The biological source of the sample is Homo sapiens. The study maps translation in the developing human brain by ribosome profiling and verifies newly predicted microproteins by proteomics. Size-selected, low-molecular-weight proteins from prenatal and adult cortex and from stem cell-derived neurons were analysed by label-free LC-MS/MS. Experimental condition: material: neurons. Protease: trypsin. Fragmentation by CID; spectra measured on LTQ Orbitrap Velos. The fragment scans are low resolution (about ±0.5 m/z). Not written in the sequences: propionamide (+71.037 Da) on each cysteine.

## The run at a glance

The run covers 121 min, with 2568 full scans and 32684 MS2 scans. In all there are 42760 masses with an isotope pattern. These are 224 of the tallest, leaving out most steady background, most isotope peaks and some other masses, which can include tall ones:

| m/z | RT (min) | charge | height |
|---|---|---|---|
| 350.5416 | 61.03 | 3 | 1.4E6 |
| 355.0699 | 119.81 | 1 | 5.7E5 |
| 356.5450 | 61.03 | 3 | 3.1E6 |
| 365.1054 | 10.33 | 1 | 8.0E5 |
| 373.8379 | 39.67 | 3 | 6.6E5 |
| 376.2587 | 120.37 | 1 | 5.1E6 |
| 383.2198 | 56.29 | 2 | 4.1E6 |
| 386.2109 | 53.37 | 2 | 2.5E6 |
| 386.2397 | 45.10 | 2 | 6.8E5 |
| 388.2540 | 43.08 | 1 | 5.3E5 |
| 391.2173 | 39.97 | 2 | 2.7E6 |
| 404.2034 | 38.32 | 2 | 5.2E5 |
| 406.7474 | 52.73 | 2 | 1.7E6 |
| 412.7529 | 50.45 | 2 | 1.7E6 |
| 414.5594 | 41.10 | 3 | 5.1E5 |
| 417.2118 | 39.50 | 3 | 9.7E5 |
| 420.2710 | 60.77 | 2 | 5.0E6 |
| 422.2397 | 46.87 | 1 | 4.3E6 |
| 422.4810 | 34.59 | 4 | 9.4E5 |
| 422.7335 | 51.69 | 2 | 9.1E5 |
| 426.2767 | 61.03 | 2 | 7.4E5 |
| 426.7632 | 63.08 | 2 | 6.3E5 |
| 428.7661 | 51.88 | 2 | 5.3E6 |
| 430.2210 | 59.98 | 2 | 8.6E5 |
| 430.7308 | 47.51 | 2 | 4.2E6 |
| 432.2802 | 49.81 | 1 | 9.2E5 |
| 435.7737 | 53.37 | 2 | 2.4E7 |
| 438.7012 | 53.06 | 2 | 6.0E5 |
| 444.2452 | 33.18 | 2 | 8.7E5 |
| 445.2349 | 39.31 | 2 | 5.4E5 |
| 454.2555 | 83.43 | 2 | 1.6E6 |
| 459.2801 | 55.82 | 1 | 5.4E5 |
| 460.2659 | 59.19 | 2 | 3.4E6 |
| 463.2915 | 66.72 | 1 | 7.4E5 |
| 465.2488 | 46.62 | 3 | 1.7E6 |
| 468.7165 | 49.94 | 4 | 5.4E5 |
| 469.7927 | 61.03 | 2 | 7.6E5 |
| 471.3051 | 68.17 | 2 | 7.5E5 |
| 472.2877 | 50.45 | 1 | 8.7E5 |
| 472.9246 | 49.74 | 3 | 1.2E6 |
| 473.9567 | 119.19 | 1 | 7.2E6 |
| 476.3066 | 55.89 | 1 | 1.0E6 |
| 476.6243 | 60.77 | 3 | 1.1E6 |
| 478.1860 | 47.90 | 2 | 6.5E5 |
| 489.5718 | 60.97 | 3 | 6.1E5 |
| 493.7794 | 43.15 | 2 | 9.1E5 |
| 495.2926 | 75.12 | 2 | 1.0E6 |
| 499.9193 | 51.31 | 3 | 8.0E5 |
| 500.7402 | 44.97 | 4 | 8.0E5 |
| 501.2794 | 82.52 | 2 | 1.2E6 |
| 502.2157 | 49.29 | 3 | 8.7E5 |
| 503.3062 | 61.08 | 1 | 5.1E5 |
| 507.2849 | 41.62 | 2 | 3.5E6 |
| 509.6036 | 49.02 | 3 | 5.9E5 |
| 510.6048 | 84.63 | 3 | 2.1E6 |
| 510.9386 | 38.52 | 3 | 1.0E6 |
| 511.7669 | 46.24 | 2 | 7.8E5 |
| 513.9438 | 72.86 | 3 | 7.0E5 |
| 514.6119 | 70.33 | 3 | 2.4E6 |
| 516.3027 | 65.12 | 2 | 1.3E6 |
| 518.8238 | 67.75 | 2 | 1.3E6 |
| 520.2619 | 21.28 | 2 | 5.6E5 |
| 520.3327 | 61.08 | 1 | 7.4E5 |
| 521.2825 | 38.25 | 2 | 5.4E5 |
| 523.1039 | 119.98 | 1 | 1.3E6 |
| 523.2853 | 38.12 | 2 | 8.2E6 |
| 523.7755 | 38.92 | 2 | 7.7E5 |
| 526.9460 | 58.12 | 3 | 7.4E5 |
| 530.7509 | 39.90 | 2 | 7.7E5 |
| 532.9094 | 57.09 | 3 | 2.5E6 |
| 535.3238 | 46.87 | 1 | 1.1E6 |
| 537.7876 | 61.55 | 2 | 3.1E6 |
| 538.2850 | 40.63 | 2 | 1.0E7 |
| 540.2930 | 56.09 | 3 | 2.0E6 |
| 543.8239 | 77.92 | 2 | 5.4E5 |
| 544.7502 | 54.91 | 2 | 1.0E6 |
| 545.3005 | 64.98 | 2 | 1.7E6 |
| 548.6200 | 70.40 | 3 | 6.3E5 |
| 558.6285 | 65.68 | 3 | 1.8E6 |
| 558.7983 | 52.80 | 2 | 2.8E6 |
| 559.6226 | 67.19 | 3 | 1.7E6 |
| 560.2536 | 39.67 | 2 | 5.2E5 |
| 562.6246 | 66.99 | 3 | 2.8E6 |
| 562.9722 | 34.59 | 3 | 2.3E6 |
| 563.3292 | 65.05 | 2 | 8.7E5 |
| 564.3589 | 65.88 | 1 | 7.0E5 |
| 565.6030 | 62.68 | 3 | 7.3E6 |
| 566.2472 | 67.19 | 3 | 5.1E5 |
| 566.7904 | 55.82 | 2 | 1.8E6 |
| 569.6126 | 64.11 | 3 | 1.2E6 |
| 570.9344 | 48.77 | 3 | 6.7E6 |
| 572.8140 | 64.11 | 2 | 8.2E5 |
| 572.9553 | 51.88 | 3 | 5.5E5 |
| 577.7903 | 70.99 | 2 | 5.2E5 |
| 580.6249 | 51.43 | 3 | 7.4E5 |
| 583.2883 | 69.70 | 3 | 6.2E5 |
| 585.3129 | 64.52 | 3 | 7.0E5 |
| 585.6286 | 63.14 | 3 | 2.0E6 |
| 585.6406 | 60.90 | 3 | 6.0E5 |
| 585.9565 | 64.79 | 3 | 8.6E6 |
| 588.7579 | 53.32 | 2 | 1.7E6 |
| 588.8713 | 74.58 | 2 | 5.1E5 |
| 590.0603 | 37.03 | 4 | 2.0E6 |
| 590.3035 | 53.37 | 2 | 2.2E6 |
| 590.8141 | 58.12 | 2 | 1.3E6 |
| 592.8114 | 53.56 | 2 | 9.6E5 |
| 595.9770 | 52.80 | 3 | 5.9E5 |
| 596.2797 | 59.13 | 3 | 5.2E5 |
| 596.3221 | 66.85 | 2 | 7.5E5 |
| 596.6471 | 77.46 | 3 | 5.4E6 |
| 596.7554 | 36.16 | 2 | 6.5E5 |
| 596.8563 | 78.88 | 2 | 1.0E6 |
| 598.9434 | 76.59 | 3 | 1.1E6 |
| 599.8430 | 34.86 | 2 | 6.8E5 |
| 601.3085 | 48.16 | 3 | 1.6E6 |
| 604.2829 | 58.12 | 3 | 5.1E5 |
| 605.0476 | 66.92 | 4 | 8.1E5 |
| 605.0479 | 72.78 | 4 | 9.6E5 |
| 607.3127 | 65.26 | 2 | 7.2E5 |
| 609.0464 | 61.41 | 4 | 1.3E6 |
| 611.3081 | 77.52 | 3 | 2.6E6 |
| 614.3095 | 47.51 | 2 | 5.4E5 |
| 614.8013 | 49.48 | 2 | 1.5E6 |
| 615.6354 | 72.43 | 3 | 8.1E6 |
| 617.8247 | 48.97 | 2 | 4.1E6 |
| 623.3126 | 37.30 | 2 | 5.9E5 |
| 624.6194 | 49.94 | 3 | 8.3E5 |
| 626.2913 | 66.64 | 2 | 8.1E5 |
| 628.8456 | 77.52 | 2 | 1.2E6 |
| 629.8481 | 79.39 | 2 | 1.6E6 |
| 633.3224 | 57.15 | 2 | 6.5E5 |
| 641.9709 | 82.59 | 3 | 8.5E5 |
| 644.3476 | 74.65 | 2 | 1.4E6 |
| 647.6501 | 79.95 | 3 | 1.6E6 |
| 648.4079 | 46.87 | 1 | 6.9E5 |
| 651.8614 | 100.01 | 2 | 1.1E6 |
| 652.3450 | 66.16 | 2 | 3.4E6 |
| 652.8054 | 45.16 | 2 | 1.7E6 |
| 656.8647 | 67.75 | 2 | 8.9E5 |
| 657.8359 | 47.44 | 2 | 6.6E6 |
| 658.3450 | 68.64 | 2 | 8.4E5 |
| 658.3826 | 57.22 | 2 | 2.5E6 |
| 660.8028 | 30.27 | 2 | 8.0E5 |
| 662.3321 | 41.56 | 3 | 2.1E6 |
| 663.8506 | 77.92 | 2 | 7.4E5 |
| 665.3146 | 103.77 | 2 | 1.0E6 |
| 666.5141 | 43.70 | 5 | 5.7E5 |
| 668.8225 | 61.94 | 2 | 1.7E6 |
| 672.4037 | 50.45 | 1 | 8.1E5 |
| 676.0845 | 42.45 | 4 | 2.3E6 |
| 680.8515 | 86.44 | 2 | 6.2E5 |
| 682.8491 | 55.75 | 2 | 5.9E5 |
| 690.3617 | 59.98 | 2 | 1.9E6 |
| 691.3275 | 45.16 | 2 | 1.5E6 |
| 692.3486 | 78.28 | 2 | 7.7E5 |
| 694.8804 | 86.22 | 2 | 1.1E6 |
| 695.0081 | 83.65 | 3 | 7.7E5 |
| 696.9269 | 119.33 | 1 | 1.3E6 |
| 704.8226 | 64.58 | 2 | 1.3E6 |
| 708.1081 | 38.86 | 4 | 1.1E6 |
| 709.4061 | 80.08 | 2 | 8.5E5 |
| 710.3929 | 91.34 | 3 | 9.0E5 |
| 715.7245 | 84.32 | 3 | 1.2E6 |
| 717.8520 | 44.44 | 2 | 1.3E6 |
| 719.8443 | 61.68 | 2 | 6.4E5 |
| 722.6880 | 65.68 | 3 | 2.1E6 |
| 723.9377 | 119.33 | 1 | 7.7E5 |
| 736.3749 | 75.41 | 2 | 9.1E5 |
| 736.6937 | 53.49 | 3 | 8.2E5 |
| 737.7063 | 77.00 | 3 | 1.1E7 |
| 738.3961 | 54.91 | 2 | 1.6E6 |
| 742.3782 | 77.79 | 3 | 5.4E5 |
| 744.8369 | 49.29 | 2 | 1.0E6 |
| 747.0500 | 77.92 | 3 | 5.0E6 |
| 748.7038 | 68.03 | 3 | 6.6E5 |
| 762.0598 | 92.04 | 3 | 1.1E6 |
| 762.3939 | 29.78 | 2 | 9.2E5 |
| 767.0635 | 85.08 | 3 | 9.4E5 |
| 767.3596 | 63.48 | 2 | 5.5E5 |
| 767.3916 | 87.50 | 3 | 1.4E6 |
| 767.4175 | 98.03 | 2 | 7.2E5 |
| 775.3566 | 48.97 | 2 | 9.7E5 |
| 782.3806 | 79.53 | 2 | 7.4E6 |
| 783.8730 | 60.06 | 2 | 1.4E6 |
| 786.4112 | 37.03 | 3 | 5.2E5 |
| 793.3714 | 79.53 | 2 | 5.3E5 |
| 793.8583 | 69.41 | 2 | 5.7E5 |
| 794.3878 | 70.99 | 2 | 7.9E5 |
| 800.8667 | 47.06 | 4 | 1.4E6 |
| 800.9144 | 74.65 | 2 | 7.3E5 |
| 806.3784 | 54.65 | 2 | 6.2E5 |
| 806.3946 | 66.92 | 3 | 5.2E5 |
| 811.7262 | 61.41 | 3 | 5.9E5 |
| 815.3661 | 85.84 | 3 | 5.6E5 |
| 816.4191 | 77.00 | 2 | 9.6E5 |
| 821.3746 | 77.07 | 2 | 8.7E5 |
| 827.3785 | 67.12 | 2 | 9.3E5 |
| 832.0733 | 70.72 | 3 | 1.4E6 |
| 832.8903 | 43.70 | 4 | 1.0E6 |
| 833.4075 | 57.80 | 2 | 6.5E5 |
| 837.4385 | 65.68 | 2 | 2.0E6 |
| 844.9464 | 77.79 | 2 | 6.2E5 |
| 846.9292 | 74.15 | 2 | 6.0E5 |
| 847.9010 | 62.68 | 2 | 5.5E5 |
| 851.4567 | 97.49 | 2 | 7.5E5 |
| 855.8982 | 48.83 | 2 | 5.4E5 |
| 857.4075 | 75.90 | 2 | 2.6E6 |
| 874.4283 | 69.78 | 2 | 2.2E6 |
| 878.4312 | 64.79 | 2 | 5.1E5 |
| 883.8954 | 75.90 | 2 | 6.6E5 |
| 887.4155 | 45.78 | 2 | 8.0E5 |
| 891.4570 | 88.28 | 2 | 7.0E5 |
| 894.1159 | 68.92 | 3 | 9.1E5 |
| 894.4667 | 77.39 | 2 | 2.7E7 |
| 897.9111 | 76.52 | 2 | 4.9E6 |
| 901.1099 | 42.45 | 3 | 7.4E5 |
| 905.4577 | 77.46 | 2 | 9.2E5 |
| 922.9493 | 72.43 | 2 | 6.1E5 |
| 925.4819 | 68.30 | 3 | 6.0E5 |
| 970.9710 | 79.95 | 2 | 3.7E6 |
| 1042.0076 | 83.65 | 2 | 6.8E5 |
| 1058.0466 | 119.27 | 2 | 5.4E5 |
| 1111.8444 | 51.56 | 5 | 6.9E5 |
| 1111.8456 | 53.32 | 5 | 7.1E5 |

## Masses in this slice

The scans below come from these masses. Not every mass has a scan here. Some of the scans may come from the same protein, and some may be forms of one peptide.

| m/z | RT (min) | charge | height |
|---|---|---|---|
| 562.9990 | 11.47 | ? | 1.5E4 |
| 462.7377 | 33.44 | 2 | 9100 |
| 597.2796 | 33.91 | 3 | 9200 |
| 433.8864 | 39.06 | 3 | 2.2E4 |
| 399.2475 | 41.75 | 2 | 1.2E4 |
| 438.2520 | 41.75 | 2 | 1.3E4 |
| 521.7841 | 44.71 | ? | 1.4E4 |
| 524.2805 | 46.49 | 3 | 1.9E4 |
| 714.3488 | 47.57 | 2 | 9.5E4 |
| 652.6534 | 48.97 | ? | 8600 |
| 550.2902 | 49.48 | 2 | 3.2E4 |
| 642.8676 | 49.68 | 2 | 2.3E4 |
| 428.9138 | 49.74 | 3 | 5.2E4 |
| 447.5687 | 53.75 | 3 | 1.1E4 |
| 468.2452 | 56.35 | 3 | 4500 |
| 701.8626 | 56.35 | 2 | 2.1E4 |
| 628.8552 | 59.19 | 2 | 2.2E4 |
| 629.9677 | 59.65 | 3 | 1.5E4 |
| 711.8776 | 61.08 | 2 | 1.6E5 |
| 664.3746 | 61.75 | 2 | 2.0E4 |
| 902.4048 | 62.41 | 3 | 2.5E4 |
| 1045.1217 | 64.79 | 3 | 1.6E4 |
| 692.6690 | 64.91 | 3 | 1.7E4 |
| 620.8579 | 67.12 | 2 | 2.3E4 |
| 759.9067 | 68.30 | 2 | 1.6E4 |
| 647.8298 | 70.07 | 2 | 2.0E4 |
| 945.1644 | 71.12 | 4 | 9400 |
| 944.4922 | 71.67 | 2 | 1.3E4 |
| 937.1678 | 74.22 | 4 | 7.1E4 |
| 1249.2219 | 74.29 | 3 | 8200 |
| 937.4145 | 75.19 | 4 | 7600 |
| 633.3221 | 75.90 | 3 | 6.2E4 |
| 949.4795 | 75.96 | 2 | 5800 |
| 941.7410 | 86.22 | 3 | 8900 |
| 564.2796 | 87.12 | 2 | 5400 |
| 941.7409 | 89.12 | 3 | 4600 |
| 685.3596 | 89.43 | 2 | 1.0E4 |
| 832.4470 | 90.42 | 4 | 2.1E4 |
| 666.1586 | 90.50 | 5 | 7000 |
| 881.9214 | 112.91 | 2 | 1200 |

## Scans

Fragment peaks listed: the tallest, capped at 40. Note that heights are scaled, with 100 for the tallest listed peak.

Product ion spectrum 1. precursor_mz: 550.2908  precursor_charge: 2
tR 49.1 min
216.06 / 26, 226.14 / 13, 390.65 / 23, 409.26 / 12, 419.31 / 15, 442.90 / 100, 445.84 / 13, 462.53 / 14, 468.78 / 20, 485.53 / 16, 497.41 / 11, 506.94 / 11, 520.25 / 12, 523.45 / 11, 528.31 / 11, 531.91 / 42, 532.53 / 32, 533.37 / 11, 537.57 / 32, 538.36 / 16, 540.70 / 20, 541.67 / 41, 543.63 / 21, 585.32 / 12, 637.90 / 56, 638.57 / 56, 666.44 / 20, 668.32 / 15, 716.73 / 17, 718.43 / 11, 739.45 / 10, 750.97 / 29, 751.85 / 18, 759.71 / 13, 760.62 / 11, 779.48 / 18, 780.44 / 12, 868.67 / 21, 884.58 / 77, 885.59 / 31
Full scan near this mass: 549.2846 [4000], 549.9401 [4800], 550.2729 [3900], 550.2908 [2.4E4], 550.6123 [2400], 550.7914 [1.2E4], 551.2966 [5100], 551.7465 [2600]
Annotated peaks:
419.31 y3
532.53 y4
716.73 y6
884.58 y8
442.90 y8++
506.94 y9++
216.06 b2
497.41 b5
585.32 y5-H2O
779.48 b8-NH3
541.67 prec-H2O++
533.37 y4 13C
885.59 y8 13C
Rank 1: SQPALALDER (prob. 99%)
Protein: Microtubule-associated protein 1B (MAP1B, P46821)

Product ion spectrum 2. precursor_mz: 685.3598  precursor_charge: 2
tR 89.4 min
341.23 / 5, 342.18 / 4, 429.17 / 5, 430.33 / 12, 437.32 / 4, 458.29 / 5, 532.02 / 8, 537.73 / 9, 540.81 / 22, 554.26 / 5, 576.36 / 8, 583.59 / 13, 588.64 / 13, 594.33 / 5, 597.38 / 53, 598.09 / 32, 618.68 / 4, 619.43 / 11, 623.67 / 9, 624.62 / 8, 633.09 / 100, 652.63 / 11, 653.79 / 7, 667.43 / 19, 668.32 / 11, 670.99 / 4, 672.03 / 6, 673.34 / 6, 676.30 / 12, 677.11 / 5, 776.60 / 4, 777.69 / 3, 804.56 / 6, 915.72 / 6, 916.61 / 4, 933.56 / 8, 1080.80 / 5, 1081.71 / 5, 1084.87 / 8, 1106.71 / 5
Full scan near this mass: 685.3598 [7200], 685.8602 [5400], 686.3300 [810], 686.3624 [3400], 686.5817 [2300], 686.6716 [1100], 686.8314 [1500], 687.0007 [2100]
Annotated peaks:
437.32 y4
594.33 b5
804.56 b7
933.56 b8
1080.80 b9
540.81 b9++
597.38 b10++
633.09 b11++
576.36 b5-H2O
673.34 b6-H2O
915.72 b8-H2O
676.30 prec-H2O++
Rank 1: ERPPNPIEFLAS (prob. 99%)
Protein: Protein dpy-30 homolog (DPY30, Q9C005)

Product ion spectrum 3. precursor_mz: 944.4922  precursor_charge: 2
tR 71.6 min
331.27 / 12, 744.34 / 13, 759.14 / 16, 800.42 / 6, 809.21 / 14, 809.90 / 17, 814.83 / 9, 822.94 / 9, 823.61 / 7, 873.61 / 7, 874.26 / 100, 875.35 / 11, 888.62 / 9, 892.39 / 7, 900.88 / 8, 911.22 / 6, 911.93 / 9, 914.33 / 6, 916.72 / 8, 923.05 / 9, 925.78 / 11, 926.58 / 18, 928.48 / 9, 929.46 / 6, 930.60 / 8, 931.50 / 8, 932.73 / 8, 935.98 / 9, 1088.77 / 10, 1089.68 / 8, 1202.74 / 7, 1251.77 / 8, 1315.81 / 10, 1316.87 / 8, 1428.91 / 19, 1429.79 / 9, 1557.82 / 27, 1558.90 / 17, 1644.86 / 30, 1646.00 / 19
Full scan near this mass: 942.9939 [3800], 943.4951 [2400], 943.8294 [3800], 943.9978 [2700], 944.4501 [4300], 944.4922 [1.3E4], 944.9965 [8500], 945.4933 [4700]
Annotated peaks:
331.27 y3
800.42 y7
744.34 b7
888.62 b9
1088.77 b11
1202.74 b12
1315.81 b13
1428.91 b14
1557.82 b15
1644.86 b16
822.94 b16++
1089.68 b11 13C
1316.87 b13 13C
1429.79 b14 13C
1558.90 b15 13C
1646.00 b16 13C
Rank 1: RLSNVSSSGSINLLESPQ (prob. 90%)
Protein: Microtubule-associated protein 2 (MAP2, P11137)

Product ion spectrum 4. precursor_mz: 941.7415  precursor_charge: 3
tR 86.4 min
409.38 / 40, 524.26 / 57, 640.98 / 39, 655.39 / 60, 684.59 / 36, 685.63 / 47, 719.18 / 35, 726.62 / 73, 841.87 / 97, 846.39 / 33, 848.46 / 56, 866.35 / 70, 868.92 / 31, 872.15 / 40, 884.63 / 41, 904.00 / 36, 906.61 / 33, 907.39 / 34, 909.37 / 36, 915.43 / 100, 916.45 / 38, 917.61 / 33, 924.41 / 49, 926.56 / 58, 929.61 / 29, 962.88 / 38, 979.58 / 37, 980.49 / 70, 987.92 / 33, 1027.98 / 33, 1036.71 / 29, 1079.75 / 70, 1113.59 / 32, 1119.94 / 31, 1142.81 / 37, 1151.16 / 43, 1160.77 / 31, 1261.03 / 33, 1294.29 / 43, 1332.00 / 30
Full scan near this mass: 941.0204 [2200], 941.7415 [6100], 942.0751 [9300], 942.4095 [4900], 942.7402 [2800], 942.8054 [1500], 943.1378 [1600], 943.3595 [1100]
Annotated peaks:
409.38 y3
524.26 y4
655.39 y5
726.62 y6
926.56 y8
684.59 y12++
841.87 y15++
979.58 y17++
1079.75 y19++
866.35 b8
Rank 1: SEQSSM(+15.99)SIEFGQESPEQSLAMDFSR (prob. 90%)
Protein: Microtubule-associated protein 1B (MAP1B, P46821)

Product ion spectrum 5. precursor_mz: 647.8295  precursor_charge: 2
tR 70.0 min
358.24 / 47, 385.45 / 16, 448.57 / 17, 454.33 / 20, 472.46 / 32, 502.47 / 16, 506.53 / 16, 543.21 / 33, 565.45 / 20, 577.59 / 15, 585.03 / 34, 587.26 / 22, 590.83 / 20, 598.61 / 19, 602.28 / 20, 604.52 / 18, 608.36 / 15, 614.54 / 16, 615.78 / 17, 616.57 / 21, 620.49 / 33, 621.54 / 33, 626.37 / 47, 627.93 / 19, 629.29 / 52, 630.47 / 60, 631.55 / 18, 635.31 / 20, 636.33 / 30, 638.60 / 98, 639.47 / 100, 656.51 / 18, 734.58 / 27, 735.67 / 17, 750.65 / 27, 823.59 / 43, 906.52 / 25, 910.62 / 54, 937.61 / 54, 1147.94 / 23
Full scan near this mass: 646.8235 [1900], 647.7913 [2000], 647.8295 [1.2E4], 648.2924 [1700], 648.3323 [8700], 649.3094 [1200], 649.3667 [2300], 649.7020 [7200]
Annotated peaks:
358.24 y3
639.47 y6
823.59 y8
910.62 y9
385.45 b4
472.46 b5
656.51 b7
937.61 b10
454.33 b5-H2O
Rank 1: SPSLSPSPPSPLE (prob. 85%)
Protein: Microtubule-associated protein 1B (MAP1B, P46821)

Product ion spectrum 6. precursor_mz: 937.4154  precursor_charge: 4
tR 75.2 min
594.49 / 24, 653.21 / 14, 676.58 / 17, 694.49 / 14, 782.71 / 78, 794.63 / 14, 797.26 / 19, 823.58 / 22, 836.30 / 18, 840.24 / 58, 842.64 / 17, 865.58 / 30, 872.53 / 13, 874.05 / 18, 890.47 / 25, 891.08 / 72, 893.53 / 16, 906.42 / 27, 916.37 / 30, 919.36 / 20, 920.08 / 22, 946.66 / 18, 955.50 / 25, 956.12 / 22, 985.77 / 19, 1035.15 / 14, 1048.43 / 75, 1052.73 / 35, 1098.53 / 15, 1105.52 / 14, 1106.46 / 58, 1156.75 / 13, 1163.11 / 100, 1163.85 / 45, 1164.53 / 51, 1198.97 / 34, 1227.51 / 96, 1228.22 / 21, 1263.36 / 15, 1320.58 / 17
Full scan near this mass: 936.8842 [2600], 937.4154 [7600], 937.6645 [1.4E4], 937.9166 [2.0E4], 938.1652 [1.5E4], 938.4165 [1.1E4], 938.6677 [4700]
Annotated peaks:
782.71 y13++
890.47 y15++
1048.43 y17++
1163.11 y19++
1227.51 y21++
594.49 b7
865.58 b10
920.08 b19++
1035.15 b21++
676.58 b15++ or y11++
1105.52 y9 or y18++
1198.97 y20++ or b24++
Rank 1: ASAGHAVSIAQDDAGADDWETDPDFVN(+0.98)DVSEKEQR (prob. 65%); or ASAGHAVSIAQDDAGADDWETDPDFVNDVSEKEQ(+0.98)R (prob. 20%)
Localization is not certain.
Protein: Src substrate cortactin (CTTN, Q14247)

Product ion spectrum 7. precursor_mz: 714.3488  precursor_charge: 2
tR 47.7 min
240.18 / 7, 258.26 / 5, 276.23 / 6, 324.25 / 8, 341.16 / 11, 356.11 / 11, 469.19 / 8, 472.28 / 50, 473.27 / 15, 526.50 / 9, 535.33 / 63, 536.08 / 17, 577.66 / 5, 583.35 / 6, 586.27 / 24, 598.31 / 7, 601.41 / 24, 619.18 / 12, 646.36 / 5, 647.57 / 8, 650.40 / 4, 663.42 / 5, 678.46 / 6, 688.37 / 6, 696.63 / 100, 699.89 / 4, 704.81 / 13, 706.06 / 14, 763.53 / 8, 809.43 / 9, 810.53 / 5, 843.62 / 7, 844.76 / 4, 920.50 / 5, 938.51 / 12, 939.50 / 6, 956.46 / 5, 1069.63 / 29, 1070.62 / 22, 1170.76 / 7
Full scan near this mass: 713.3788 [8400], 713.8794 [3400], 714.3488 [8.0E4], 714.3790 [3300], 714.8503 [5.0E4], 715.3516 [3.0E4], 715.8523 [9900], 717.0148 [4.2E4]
Annotated peaks:
276.23 y2
472.28 y4
601.41 y5
843.62 y7
1069.63 y9
535.33 y9++
1170.76 y10
586.27 y10++
956.46 b8
583.35 y5-H2O
526.50 y9-H2O++
240.18 b2-H2O
341.16 b3-H2O
809.43 b7-H2O
938.51 b8-H2O
473.27 y4 13C
844.76 y7 13C
1070.62 y9 13C
Rank 1: EQTPEELEPVEK (prob. 99%)
Protein: Microtubule-associated protein 1B (MAP1B, P46821)

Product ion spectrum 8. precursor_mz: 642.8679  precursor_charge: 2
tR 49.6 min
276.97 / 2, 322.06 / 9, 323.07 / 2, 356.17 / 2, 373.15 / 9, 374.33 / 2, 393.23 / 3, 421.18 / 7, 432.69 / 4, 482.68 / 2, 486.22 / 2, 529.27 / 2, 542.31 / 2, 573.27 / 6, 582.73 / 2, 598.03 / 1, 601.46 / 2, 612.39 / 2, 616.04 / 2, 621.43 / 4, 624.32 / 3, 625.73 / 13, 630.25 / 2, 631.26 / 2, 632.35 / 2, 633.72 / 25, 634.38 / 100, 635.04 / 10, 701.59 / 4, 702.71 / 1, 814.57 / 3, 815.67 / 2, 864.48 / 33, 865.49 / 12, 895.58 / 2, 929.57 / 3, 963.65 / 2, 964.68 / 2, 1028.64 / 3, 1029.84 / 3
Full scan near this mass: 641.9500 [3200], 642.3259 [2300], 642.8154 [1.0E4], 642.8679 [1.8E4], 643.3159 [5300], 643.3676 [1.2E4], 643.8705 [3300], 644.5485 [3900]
Annotated peaks:
373.15 y3
573.27 y5
701.59 y6
814.57 y7
929.57 y8
1028.64 y9
633.72 prec-H2O++
374.33 y3 13C
702.71 y6 13C
815.67 y7 13C
Rank 1: QKVDLQSLPTR (prob. 99%)
Protein: Protein dpy-30 homolog (DPY30, Q9C005)

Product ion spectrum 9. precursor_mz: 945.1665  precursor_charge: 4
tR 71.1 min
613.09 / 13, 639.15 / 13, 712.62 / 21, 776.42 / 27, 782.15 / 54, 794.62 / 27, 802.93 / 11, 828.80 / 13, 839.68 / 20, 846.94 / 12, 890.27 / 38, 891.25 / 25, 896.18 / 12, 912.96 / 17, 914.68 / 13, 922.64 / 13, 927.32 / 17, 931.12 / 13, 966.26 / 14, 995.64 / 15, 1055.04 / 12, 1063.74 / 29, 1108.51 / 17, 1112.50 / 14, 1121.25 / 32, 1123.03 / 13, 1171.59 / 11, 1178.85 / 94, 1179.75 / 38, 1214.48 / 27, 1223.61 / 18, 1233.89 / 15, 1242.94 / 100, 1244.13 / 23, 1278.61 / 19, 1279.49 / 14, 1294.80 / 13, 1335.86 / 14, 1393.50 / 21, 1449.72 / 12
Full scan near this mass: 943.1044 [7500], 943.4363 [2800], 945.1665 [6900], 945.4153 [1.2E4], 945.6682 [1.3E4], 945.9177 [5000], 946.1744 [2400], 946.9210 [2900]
Annotated peaks:
776.42 y6
782.15 y13++
839.68 y14++
890.27 y15++
1063.74 y17++
1121.25 y18++
1178.85 y19++
1242.94 y21++
1335.86 y23++
1393.50 y24++
995.64 y26+++
794.62 b9
1223.61 b13
1294.80 b14
1108.51 b12 or b22++
1214.48 b24++ or y20++
Rank 1: ASAGHAVSIAQDDAGADDW(+31.99)ETDPDFVNDVSEKEQR (prob. 35%)
Protein: Src substrate cortactin (CTTN, Q14247), if the peptide is right

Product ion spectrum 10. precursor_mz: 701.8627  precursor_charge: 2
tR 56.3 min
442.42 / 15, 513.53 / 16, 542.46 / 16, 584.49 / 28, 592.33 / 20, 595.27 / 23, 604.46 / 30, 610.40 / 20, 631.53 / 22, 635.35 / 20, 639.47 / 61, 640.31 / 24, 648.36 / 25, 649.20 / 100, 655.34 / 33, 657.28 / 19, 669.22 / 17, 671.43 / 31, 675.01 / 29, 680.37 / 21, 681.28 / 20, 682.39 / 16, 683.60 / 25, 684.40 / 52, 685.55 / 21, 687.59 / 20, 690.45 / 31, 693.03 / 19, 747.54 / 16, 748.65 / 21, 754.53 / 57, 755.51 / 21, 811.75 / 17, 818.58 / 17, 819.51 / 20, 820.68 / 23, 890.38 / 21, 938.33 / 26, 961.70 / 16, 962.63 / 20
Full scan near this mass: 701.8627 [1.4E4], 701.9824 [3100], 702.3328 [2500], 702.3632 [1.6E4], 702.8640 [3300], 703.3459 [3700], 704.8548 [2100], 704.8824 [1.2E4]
Annotated peaks:
592.33 y7
649.20 y8
819.51 y10
890.38 y11
961.70 y12
442.42 b5
584.49 b7
655.34 b8
754.53 b9
693.03 prec-H2O++
755.51 b9 13C
Rank 1: AAEAVAAAVGTGATTAA (prob. 90%)
Protein: Microtubule-associated protein 1B (MAP1B, P46821)

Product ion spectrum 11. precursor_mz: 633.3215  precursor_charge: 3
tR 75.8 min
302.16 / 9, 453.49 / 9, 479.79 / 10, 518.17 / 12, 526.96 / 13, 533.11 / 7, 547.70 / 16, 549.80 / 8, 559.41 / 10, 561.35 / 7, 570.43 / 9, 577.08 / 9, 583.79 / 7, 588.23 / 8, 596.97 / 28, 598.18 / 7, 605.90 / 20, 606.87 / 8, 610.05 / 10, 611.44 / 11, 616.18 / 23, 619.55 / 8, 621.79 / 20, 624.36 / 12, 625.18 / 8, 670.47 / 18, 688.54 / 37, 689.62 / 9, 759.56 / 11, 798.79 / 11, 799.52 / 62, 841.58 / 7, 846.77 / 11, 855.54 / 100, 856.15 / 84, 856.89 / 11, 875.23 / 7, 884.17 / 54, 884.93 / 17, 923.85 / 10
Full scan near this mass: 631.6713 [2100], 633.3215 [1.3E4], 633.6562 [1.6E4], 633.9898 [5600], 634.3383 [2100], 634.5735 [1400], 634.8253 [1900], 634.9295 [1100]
Annotated peaks:
302.16 y3
559.41 y5
688.54 y6
759.56 y7
526.96 b10++
570.43 b11++
605.90 b12++
533.11 b15+++
855.54 b16++
884.17 b17++
453.49 b9-H2O++
561.35 b11-H2O++
596.97 b12-H2O++
875.23 b17-H2O++
670.47 b13++ or y6-H2O
846.77 y8 or b16-H2O++
689.62 y6 13C
Rank 1: NIIHGSDSVESAEKEIGL (prob. 90%)
Protein: Nucleoside diphosphate kinase A (NME1, P15531)

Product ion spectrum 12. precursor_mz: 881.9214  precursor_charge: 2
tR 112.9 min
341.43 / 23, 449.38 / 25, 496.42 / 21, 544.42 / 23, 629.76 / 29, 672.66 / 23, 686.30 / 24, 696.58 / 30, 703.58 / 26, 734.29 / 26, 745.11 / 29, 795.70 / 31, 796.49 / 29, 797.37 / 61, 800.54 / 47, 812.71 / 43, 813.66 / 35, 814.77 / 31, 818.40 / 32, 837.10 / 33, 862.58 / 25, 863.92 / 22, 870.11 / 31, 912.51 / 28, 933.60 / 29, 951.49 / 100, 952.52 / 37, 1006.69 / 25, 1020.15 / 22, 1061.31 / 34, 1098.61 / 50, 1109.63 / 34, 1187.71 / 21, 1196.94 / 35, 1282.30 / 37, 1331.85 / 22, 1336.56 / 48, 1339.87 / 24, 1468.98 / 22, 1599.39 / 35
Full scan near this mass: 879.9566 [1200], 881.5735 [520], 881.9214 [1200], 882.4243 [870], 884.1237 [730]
Annotated peaks:
797.37 y6
951.49 y8
1098.61 y9
812.71 b8
1339.87 b13
1468.98 b14
933.60 y8-H2O
952.52 y8 13C
Rank 1: LPGLLGNFPGPFEEEM(+15.99) (prob. 75%)
Protein: Acid ceramidase (ASAH1, Q13510), if the peptide is right

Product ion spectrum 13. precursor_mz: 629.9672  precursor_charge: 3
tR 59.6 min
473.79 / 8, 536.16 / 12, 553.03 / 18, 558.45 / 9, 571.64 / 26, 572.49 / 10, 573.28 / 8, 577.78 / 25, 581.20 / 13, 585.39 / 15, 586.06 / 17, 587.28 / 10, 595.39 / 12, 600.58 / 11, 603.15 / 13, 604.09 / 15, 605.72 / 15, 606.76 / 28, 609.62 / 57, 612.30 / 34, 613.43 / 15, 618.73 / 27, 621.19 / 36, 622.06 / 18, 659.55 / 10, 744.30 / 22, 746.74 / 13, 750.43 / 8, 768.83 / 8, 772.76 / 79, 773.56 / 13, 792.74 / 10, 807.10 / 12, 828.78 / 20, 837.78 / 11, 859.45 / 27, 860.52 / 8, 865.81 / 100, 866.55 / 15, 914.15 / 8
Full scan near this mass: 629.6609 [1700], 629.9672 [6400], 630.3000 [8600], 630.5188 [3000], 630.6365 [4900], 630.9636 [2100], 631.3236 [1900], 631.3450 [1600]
Annotated peaks:
595.39 y11++
744.30 y15++
772.76 y16++
865.81 y19++
Rank 1: TGAGGGGGSPCTKATPGSEPK (prob. 90%)
Protein: Homeobox protein Hox-D11 (HOXD11, P31277)

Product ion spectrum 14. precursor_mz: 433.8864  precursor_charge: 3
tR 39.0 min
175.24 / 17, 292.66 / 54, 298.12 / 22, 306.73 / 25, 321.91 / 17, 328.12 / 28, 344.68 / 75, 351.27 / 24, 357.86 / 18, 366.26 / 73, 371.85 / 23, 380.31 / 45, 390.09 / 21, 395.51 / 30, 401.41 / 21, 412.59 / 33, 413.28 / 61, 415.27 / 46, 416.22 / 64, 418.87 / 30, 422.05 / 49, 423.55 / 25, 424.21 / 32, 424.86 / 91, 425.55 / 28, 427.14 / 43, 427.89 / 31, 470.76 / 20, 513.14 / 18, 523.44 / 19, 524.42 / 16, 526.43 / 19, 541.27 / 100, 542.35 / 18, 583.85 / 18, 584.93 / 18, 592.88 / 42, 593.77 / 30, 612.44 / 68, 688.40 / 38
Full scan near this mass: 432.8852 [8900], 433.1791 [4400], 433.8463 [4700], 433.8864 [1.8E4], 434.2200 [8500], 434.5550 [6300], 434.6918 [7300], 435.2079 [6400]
Annotated peaks:
413.28 y3
541.27 y4
688.40 y5
344.68 y5++
612.44 b5
306.73 b5++
380.31 b6++
542.35 y4 13C
Rank 1: LRENVFQEHQ (prob. 99%)
Protein: Src substrate cortactin (CTTN, Q14247)

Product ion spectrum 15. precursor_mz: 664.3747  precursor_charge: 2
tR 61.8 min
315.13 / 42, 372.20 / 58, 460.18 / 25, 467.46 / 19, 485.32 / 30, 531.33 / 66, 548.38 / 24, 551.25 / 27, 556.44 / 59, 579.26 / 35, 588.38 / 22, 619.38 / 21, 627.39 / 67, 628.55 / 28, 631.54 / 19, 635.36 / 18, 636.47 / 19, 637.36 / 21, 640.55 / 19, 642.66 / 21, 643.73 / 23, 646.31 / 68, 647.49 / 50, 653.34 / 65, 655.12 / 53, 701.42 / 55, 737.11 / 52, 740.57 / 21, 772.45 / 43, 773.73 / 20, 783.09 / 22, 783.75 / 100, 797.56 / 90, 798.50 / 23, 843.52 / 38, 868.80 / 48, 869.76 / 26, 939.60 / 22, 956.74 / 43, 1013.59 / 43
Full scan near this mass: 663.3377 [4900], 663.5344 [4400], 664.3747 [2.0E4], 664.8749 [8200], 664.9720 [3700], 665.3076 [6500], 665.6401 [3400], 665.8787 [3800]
Annotated peaks:
315.13 y3
372.20 y4
485.32 y5
556.44 y6
627.39 y7
740.57 y8
797.56 y9
939.60 y11
460.18 b5
531.33 b6
588.38 b7
701.42 b8
772.45 b9
843.52 b10
1013.59 b12
655.12 prec-H2O++
628.55 y7 13C
798.50 y9 13C
Rank 1: AVM(+15.99)AAAGIAAIGPAK (prob. 99%)
Protein: Microtubule-associated protein 1B (MAP1B, P46821)

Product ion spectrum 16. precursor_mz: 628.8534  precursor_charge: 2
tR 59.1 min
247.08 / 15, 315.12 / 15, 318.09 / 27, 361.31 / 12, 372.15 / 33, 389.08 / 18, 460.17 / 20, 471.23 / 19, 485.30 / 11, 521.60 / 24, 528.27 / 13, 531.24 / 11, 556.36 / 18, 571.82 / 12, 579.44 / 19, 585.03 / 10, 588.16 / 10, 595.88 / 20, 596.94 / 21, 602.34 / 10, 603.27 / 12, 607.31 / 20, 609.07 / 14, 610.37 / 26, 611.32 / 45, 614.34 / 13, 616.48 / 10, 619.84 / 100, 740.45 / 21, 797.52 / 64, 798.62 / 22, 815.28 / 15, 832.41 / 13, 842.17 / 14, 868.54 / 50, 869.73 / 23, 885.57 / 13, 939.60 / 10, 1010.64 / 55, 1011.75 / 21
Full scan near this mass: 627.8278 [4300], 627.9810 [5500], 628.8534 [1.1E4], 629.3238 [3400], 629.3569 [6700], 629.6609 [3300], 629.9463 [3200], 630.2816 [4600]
Compared with scan 15, the neutral mass is about 71.04 Da lighter. The peaks in common include that scan's y3, y4, y5, y6, y8, y9 and y11. Moved by the same mass: that scan's b5 to 389.08 (b4 here), b6 to 460.17 (b5 here).
Annotated peaks:
315.12 y3
372.15 y4
485.30 y5
556.36 y6
740.45 y8
797.52 y9
868.54 y10
939.60 y11
1010.64 y12
579.44 y13++
247.08 b2
318.09 b3
389.08 b4
460.17 b5
885.57 b10
610.37 y7-NH3
602.34 a7
619.84 prec-H2O++
798.62 y9 13C
869.73 y10 13C
1011.75 y12 13C
Rank 1: VM(+15.99)AAAGIAAIGPAK (prob. 99%)
Protein: Microtubule-associated protein 1B (MAP1B, P46821)

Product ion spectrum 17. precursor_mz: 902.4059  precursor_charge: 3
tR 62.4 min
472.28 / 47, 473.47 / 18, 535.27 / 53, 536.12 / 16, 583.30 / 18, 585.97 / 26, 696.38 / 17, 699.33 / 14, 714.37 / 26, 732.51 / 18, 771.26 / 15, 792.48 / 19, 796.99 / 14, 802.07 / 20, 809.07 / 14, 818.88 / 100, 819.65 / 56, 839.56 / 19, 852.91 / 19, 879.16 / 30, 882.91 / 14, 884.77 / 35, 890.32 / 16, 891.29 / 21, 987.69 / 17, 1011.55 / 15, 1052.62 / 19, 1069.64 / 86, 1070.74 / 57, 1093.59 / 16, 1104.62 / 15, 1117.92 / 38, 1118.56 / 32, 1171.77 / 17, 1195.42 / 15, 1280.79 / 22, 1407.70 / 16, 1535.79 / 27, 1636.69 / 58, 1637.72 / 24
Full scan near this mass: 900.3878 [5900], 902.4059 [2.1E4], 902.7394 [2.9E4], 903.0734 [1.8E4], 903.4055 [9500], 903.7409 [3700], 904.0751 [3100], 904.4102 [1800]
Relative to scan 7, this peptide measures about 1277.51 Da heavier. The peaks in common include scan 7's y4, y9, y9++ and y10++.
Annotated peaks:
472.28 y4
1069.64 y9
535.27 y9++
585.97 y10++
732.51 b7
1104.62 b11
1407.70 b13
1535.79 b14
1636.69 b15
818.88 b15++
1117.92 b20++
583.30 y5-H2O
696.38 y6-H2O
792.48 y13-H2O++
1093.59 y19-H2O++
771.26 b8-H2O
714.37 y6 or y12++
987.69 y17++ or b18-H2O++
473.47 y4 13C
1070.74 y9 13C
1637.72 b15 13C
Rank 1: EGITTTEGEGECEQTPEELEPVEK (prob. 90%)
Protein: Microtubule-associated protein 1B (MAP1B, P46821)

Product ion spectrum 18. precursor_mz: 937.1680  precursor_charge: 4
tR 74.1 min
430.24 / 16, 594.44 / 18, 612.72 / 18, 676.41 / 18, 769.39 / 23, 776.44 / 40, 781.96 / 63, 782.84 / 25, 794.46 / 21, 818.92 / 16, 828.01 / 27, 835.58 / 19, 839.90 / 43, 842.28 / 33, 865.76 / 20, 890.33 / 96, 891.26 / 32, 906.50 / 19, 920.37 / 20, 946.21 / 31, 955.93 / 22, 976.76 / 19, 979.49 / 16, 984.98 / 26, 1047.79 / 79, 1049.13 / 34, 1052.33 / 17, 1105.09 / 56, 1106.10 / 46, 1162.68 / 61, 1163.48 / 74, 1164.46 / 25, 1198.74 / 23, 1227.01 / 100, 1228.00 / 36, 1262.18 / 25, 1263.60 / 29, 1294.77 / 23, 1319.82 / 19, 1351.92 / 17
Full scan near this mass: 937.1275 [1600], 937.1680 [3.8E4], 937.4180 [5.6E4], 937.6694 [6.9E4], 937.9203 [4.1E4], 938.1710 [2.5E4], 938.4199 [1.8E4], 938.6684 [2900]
Annotated peaks:
776.44 y6
781.96 y13++
1047.79 y17++
1105.09 y18++
1162.68 y19++
1227.01 y21++
1262.18 y22++
1319.82 y23++
594.44 b7
794.46 b9
612.72 b13++
1294.77 b14
769.39 b17++
920.37 b19++
1198.74 b24++
Rank 1: ASAGHAVSIAQDDAGADDWETDPDFVNDVSEKEQR (prob. 90%)
Protein: Src substrate cortactin (CTTN, Q14247)

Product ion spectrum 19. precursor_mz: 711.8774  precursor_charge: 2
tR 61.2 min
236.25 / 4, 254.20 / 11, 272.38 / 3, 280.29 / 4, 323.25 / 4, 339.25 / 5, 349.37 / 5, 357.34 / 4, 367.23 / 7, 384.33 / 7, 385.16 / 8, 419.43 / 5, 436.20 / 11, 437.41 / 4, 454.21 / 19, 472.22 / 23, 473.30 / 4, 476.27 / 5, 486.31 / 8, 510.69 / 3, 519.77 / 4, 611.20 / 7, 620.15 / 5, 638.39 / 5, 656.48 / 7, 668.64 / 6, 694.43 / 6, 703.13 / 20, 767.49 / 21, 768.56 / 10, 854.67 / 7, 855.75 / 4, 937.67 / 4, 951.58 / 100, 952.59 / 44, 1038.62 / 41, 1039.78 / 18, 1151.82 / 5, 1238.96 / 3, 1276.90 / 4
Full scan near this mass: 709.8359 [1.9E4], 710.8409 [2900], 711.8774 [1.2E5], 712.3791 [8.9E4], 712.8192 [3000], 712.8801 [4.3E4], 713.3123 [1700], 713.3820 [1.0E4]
Against scan 5, this peptide measures about 128.10 Da heavier. Shared peaks include scan 5's b4, b5, b7 and b10. Moved by the same mass: scan 5's y3 to 486.31 (y4 here), y6 to 767.49 (y7 here), y8 to 951.58 (y9 here), y9 to 1038.62 (y10 here).
Annotated peaks:
486.31 y4
767.49 y7
384.33 y7++
854.67 y8
951.58 y9
476.27 y9++
1038.62 y10
519.77 y10++
1151.82 y11
620.15 y12++
668.64 y13++
272.38 b3
385.16 b4
472.22 b5
656.48 b7
937.67 b10
1276.90 b13
254.20 b3-H2O
367.23 b4-H2O
454.21 b5-H2O
638.39 b7-H2O
357.34 a4
703.13 prec-H2O++
473.30 b5 13C
768.56 y7 13C
855.75 y8 13C
952.59 y9 13C
1039.78 y10 13C
Rank 1: SPSLSPSPPSPLEK (prob. 99%)
Protein: Microtubule-associated protein 1B (MAP1B, P46821)

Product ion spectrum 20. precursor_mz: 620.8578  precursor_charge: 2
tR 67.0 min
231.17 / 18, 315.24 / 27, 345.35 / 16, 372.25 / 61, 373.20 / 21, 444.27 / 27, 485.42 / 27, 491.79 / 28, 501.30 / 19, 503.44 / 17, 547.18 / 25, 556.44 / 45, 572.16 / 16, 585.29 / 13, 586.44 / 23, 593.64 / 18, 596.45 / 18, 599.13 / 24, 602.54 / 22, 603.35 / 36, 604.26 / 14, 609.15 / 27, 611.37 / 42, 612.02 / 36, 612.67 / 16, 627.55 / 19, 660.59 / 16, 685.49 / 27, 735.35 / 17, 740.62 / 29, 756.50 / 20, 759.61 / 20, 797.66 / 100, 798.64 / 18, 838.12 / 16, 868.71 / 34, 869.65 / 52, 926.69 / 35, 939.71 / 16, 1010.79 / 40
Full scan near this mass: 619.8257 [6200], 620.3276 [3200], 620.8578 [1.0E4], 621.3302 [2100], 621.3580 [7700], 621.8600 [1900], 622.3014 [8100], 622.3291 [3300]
Compared with scan 16, this peptide measures about 15.99 Da lighter. Recurring here: scan 16's y4, y5, y6, y8, y9, y10, y11 and y12. Moved by the same mass: that scan's b2 to 231.17, b5 to 444.27, b10 to 869.65.
Annotated peaks:
315.24 y3
372.25 y4
485.42 y5
556.44 y6
627.55 y7
740.62 y8
797.66 y9
868.71 y10
939.71 y11
1010.79 y12
231.17 b2
444.27 b5
501.30 b6
685.49 b8
756.50 b9
869.65 b10
926.69 b11
596.45 b7-H2O
345.35 a4
611.37 prec-H2O++
798.64 y9 13C
Rank 1: VMAAAGIAAIGPAK (prob. 99%)
Protein: Microtubule-associated protein 1B (MAP1B, P46821)

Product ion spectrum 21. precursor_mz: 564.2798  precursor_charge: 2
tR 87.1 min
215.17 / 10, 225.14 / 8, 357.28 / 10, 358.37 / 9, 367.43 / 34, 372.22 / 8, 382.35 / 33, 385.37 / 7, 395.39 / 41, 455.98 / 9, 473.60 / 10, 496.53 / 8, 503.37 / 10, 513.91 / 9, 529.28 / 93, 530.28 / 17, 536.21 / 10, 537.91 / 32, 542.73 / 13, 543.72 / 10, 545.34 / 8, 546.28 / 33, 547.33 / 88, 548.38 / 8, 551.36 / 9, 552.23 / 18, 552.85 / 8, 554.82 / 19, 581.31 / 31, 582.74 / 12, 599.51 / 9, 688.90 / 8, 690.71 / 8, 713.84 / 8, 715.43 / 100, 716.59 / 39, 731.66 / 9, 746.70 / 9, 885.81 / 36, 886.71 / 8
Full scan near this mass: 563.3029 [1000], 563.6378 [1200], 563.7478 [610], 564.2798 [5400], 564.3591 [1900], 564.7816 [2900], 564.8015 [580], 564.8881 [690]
Annotated peaks:
382.35 y3
529.28 y4
715.43 y5
599.51 b5
225.14 b2-H2O
395.39 b4-H2O
215.17 a2
385.37 a4
530.28 y4 13C
716.59 y5 13C
Rank 1: EIGLWFHPE (prob. 95%)
Protein: Nucleoside diphosphate kinase A (NME1, P15531)

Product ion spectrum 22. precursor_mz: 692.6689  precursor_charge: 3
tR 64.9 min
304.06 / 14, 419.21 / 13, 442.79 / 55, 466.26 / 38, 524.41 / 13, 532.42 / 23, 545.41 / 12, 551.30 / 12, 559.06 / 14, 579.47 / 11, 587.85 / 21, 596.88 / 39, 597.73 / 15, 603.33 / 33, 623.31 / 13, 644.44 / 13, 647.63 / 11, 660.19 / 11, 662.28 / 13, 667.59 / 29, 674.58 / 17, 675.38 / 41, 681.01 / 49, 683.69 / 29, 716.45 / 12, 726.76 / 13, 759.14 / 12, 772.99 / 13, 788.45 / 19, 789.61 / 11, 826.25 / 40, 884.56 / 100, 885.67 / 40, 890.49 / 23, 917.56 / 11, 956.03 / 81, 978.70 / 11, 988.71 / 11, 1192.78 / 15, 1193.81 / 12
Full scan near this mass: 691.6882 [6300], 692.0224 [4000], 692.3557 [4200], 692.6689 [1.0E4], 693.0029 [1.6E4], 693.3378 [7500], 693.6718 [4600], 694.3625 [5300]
Relative to scan 1, this peptide measures about 976.42 Da heavier. Recurring here: that scan's y3, y4, y6, y8 and y8++.
Annotated peaks:
304.06 y2
419.21 y3
532.42 y4
603.33 y5
716.45 y6
884.56 y8
442.79 y8++
890.49 b8
596.88 b11++
681.01 b13++
772.99 b15++
587.85 b11-H2O++
885.67 y8 13C
Rank 1: KTDDVEAMSSQPALALDER (prob. 99%)
Protein: Microtubule-associated protein 1B (MAP1B, P46821)

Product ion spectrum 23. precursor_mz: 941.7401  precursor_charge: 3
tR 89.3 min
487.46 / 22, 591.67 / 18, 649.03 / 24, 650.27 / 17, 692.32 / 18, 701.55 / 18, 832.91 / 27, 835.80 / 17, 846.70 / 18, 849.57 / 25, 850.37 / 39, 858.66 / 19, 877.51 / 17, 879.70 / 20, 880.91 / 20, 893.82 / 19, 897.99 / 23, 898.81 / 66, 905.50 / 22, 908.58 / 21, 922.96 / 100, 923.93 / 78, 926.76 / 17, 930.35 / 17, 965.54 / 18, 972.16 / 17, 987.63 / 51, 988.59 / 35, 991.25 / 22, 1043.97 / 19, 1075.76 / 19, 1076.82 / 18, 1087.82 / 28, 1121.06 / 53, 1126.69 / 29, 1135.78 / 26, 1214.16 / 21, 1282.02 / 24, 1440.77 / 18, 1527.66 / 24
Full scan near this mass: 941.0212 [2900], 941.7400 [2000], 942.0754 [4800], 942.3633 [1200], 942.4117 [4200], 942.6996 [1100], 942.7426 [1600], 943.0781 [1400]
Annotated peaks:
649.03 y11++
692.32 y12++
849.57 y15++
922.96 y16++
987.63 y17++
1043.97 y18++
1087.82 y19++
850.37 b8
1126.69 b10
1440.77 b13
1527.66 b14
877.51 b16++
1282.02 b23++
Rank 1: SEQSSMSIEFGQESPEQSLAM(+15.99)DFSR (prob. 90%)
Protein: Microtubule-associated protein 1B (MAP1B, P46821)

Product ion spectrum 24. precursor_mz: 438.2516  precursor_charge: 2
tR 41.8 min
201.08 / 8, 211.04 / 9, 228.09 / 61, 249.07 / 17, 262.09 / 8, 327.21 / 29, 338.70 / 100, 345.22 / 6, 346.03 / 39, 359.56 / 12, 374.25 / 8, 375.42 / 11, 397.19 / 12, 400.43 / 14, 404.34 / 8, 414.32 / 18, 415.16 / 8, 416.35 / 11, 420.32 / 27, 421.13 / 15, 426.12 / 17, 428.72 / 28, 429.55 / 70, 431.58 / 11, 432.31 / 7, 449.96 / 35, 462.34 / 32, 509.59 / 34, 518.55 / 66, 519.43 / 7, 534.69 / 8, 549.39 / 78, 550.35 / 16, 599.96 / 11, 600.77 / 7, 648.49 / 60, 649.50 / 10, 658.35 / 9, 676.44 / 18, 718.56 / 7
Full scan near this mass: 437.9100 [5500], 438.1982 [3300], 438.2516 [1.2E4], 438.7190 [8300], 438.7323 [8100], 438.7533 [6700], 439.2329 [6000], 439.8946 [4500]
Annotated peaks:
262.09 y2
375.42 y3
462.34 y4
549.39 y5
648.49 y6
228.09 b2
327.21 b3
414.32 b4
397.19 b4-NH3
429.55 prec-H2O++
550.35 y5 13C
649.50 y6 13C
Rank 1: LNVSSISR (prob. 99%)
Protein: SAP domain-containing ribonucleoprotein (SARNP, P82979)

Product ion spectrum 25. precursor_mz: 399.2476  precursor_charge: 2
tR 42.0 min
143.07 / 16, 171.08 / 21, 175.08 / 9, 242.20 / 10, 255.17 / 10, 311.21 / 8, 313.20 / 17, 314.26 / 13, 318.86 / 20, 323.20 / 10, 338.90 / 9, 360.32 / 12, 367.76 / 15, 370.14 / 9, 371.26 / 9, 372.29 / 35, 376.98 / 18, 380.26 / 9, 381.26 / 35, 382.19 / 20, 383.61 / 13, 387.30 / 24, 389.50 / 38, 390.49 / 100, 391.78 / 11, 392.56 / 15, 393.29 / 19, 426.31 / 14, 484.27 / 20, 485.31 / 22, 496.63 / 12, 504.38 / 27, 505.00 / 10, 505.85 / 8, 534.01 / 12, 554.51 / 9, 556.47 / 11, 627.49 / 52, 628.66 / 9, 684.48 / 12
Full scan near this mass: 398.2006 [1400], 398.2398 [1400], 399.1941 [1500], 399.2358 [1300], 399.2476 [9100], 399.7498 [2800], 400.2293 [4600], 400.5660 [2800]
Relative to scan 20, this peptide measures about 443.22 Da lighter. Recurring here: that scan's y4, y5, y6 and y7. Moved by the same mass: scan 20's b8 to 242.20 (b3 here), b9 to 313.20 (b4 here), b10 to 426.31 (b5 here).
Annotated peaks:
372.29 y4
485.31 y5
556.47 y6
627.49 y7
171.08 b2
242.20 b3
313.20 b4
426.31 b5
143.07 a2
390.49 prec-H2O++
628.66 y7 13C
Rank 1: GIAAIGPAK (prob. 98%)
Protein: Microtubule-associated protein 1B (MAP1B, P46821)

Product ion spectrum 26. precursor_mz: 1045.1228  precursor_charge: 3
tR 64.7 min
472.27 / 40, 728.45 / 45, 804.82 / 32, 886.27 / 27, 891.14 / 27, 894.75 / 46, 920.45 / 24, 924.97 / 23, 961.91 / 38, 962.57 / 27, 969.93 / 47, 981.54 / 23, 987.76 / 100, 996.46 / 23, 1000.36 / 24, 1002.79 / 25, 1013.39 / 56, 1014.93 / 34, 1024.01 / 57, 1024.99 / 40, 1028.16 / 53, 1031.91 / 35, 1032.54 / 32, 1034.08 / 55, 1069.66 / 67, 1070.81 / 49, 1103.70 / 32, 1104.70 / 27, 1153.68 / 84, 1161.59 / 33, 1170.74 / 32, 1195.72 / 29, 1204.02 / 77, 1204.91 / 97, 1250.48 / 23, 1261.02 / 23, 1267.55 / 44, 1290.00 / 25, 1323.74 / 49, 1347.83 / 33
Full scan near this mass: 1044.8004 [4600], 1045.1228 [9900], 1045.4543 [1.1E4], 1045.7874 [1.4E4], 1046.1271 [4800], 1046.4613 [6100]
Compared with scan 7, this peptide measures about 1705.66 Da heavier. Shared peaks include that scan's y4, y9 and y10.
Annotated peaks:
472.27 y4
1069.66 y9
1170.74 y10
894.75 y15++
987.76 y17++
1204.02 y21++
728.45 b7
1024.01 b19-H2O++
1070.81 y9 13C
Rank 1: ESPDEGITTTEGEGECEQTPEELEPVEK (prob. 90%)
Protein: Microtubule-associated protein 1B (MAP1B, P46821)

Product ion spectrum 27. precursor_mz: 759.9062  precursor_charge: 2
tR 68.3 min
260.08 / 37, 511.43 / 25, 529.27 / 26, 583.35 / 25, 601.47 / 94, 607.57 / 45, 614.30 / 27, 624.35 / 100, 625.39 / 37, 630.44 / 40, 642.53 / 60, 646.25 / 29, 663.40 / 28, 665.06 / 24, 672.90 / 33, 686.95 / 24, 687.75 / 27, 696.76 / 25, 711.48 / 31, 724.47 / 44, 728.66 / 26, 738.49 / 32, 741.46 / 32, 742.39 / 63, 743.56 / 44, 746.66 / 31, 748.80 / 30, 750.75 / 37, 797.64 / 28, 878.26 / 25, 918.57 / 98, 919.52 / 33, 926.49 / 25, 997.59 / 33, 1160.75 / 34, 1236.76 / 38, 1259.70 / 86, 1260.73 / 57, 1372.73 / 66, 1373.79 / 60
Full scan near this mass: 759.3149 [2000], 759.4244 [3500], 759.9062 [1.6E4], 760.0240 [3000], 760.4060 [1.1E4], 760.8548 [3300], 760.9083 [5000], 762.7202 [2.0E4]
Annotated peaks:
260.08 y2
918.57 y8
601.47 b5
797.64 b7
926.49 b8
997.59 b9
1160.75 b10
1259.70 b11
630.44 b11++
1372.73 b12
686.95 b12++
583.35 b5-H2O
750.75 prec-H2O++
919.52 y8 13C
1260.73 b11 13C
1373.79 b12 13C
Rank 1: LKETEPVEAYVIQ (prob. 99%)
Protein: Microtubule-associated protein 1B (MAP1B, P46821)

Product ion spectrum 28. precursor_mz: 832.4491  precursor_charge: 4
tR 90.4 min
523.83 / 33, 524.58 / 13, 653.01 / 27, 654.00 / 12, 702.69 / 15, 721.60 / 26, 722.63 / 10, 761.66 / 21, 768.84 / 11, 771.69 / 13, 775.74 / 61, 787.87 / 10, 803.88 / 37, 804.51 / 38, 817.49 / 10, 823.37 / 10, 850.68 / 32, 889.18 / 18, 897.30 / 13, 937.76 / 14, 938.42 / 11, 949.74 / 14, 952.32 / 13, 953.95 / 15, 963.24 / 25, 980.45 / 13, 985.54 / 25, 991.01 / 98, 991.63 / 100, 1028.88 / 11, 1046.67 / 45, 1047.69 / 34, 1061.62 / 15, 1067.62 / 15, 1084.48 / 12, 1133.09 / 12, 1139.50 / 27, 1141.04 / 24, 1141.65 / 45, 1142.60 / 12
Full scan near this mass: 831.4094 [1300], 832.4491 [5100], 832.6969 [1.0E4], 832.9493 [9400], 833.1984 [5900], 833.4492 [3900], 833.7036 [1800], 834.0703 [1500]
Annotated peaks:
721.60 y6
850.68 y7
949.74 y8
1046.67 y9
1139.50 y19++
991.01 y25+++
937.76 b8
722.63 y6 13C
1047.69 y9 13C
Rank 1: DIKPQLELIEDEEKLKETEPVEAYVIQK (prob. 90%)
Protein: Microtubule-associated protein 1B (MAP1B, P46821)

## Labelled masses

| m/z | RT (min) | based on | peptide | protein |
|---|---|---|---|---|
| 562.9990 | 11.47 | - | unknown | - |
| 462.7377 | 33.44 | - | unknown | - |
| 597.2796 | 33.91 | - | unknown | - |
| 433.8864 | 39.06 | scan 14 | LRENVFQEHQ | CTTN |
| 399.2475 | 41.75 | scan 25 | GIAAIGPAK | MAP1B |
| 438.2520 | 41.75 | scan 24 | LNVSSISR | SARNP |
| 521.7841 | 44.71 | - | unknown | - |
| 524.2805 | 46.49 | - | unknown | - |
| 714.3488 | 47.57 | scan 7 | EQTPEELEPVEK | MAP1B |
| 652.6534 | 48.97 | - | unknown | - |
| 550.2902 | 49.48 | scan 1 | SQPALALDER | MAP1B |
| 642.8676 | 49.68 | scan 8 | QKVDLQSLPTR | DPY30 |
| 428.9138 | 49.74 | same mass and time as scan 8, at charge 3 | QKVDLQSLPTR | DPY30 |
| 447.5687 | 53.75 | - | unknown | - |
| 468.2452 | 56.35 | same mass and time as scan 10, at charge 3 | AAEAVAAAVGTGATTAA | MAP1B |
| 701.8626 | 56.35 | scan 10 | AAEAVAAAVGTGATTAA | MAP1B |
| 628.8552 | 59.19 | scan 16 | VM(+15.99)AAAGIAAIGPAK | MAP1B |
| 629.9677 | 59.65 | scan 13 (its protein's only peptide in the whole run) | TGAGGGGGSPCTKATPGSEPK | HOXD11 (rests on one peptide) |
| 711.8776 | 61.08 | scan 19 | SPSLSPSPPSPLEK | MAP1B |
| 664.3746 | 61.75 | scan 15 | AVM(+15.99)AAAGIAAIGPAK | MAP1B |
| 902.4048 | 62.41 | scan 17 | EGITTTEGEGECEQTPEELEPVEK | MAP1B |
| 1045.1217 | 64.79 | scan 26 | ESPDEGITTTEGEGECEQTPEELEPVEK | MAP1B |
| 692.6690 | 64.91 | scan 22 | KTDDVEAMSSQPALALDER | MAP1B |
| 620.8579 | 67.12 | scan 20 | VMAAAGIAAIGPAK | MAP1B |
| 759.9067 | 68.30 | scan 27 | LKETEPVEAYVIQ | MAP1B |
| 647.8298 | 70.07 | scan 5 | SPSLSPSPPSPLE | MAP1B |
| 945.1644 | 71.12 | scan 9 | ASAGHAVSIAQDDAGADDW(+31.99)ETDPDFVNDVSEKEQR (only a guess) | CTTN, if the peptide is right |
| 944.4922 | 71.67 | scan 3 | RLSNVSSSGSINLLESPQ | MAP2 |
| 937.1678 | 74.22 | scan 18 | ASAGHAVSIAQDDAGADDWETDPDFVNDVSEKEQR | CTTN |
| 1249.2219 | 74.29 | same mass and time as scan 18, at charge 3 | ASAGHAVSIAQDDAGADDWETDPDFVNDVSEKEQR | CTTN |
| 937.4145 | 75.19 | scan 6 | ASAGHAVSIAQDDAGADDWETDPDFVN(+0.98)DVSEKEQR (site uncertain) | CTTN |
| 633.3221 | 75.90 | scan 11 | NIIHGSDSVESAEKEIGL | NME1 |
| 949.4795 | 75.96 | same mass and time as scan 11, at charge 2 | NIIHGSDSVESAEKEIGL | NME1 |
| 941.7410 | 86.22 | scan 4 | SEQSSM(+15.99)SIEFGQESPEQSLAMDFSR | MAP1B |
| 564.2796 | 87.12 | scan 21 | EIGLWFHPE | NME1 |
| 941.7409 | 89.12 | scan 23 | SEQSSMSIEFGQESPEQSLAM(+15.99)DFSR | MAP1B |
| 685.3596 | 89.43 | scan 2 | ERPPNPIEFLAS | DPY30 |
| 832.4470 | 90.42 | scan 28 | DIKPQLELIEDEEKLKETEPVEAYVIQK | MAP1B |
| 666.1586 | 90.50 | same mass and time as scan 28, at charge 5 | DIKPQLELIEDEEKLKETEPVEAYVIQK | MAP1B |
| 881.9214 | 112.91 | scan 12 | LPGLLGNFPGPFEEEM(+15.99) (uncertain) | ASAH1, if the peptide is right |

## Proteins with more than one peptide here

- Scans 1, 4, 5, 7, 10, 15, 16, 17, 19, 20, 22, 23, 25, 26, 27 and 28: 14 peptides of Microtubule-associated protein 1B (MAP1B, P46821). These scans cover residues 791-821, 853-880, 890-917, 1256-1269, 1477-1495 and 1640-1664 of its 2468 residues.
- Scans 2 and 8: 2 peptides of Protein dpy-30 homolog (DPY30, Q9C005). These scans cover residues 44-54 and 75-86 of its 99 residues.
- Scans 6, 14 and 18: 2 peptides of Src substrate cortactin (CTTN, Q14247). These scans cover residues 4-38 and 58-67 of its 550 residues. Scan 9 may belong here too.
- Scans 11 and 21: 2 peptides of Nucleoside diphosphate kinase A (NME1, P15531). These scans cover residues 115-137 of its 152 residues.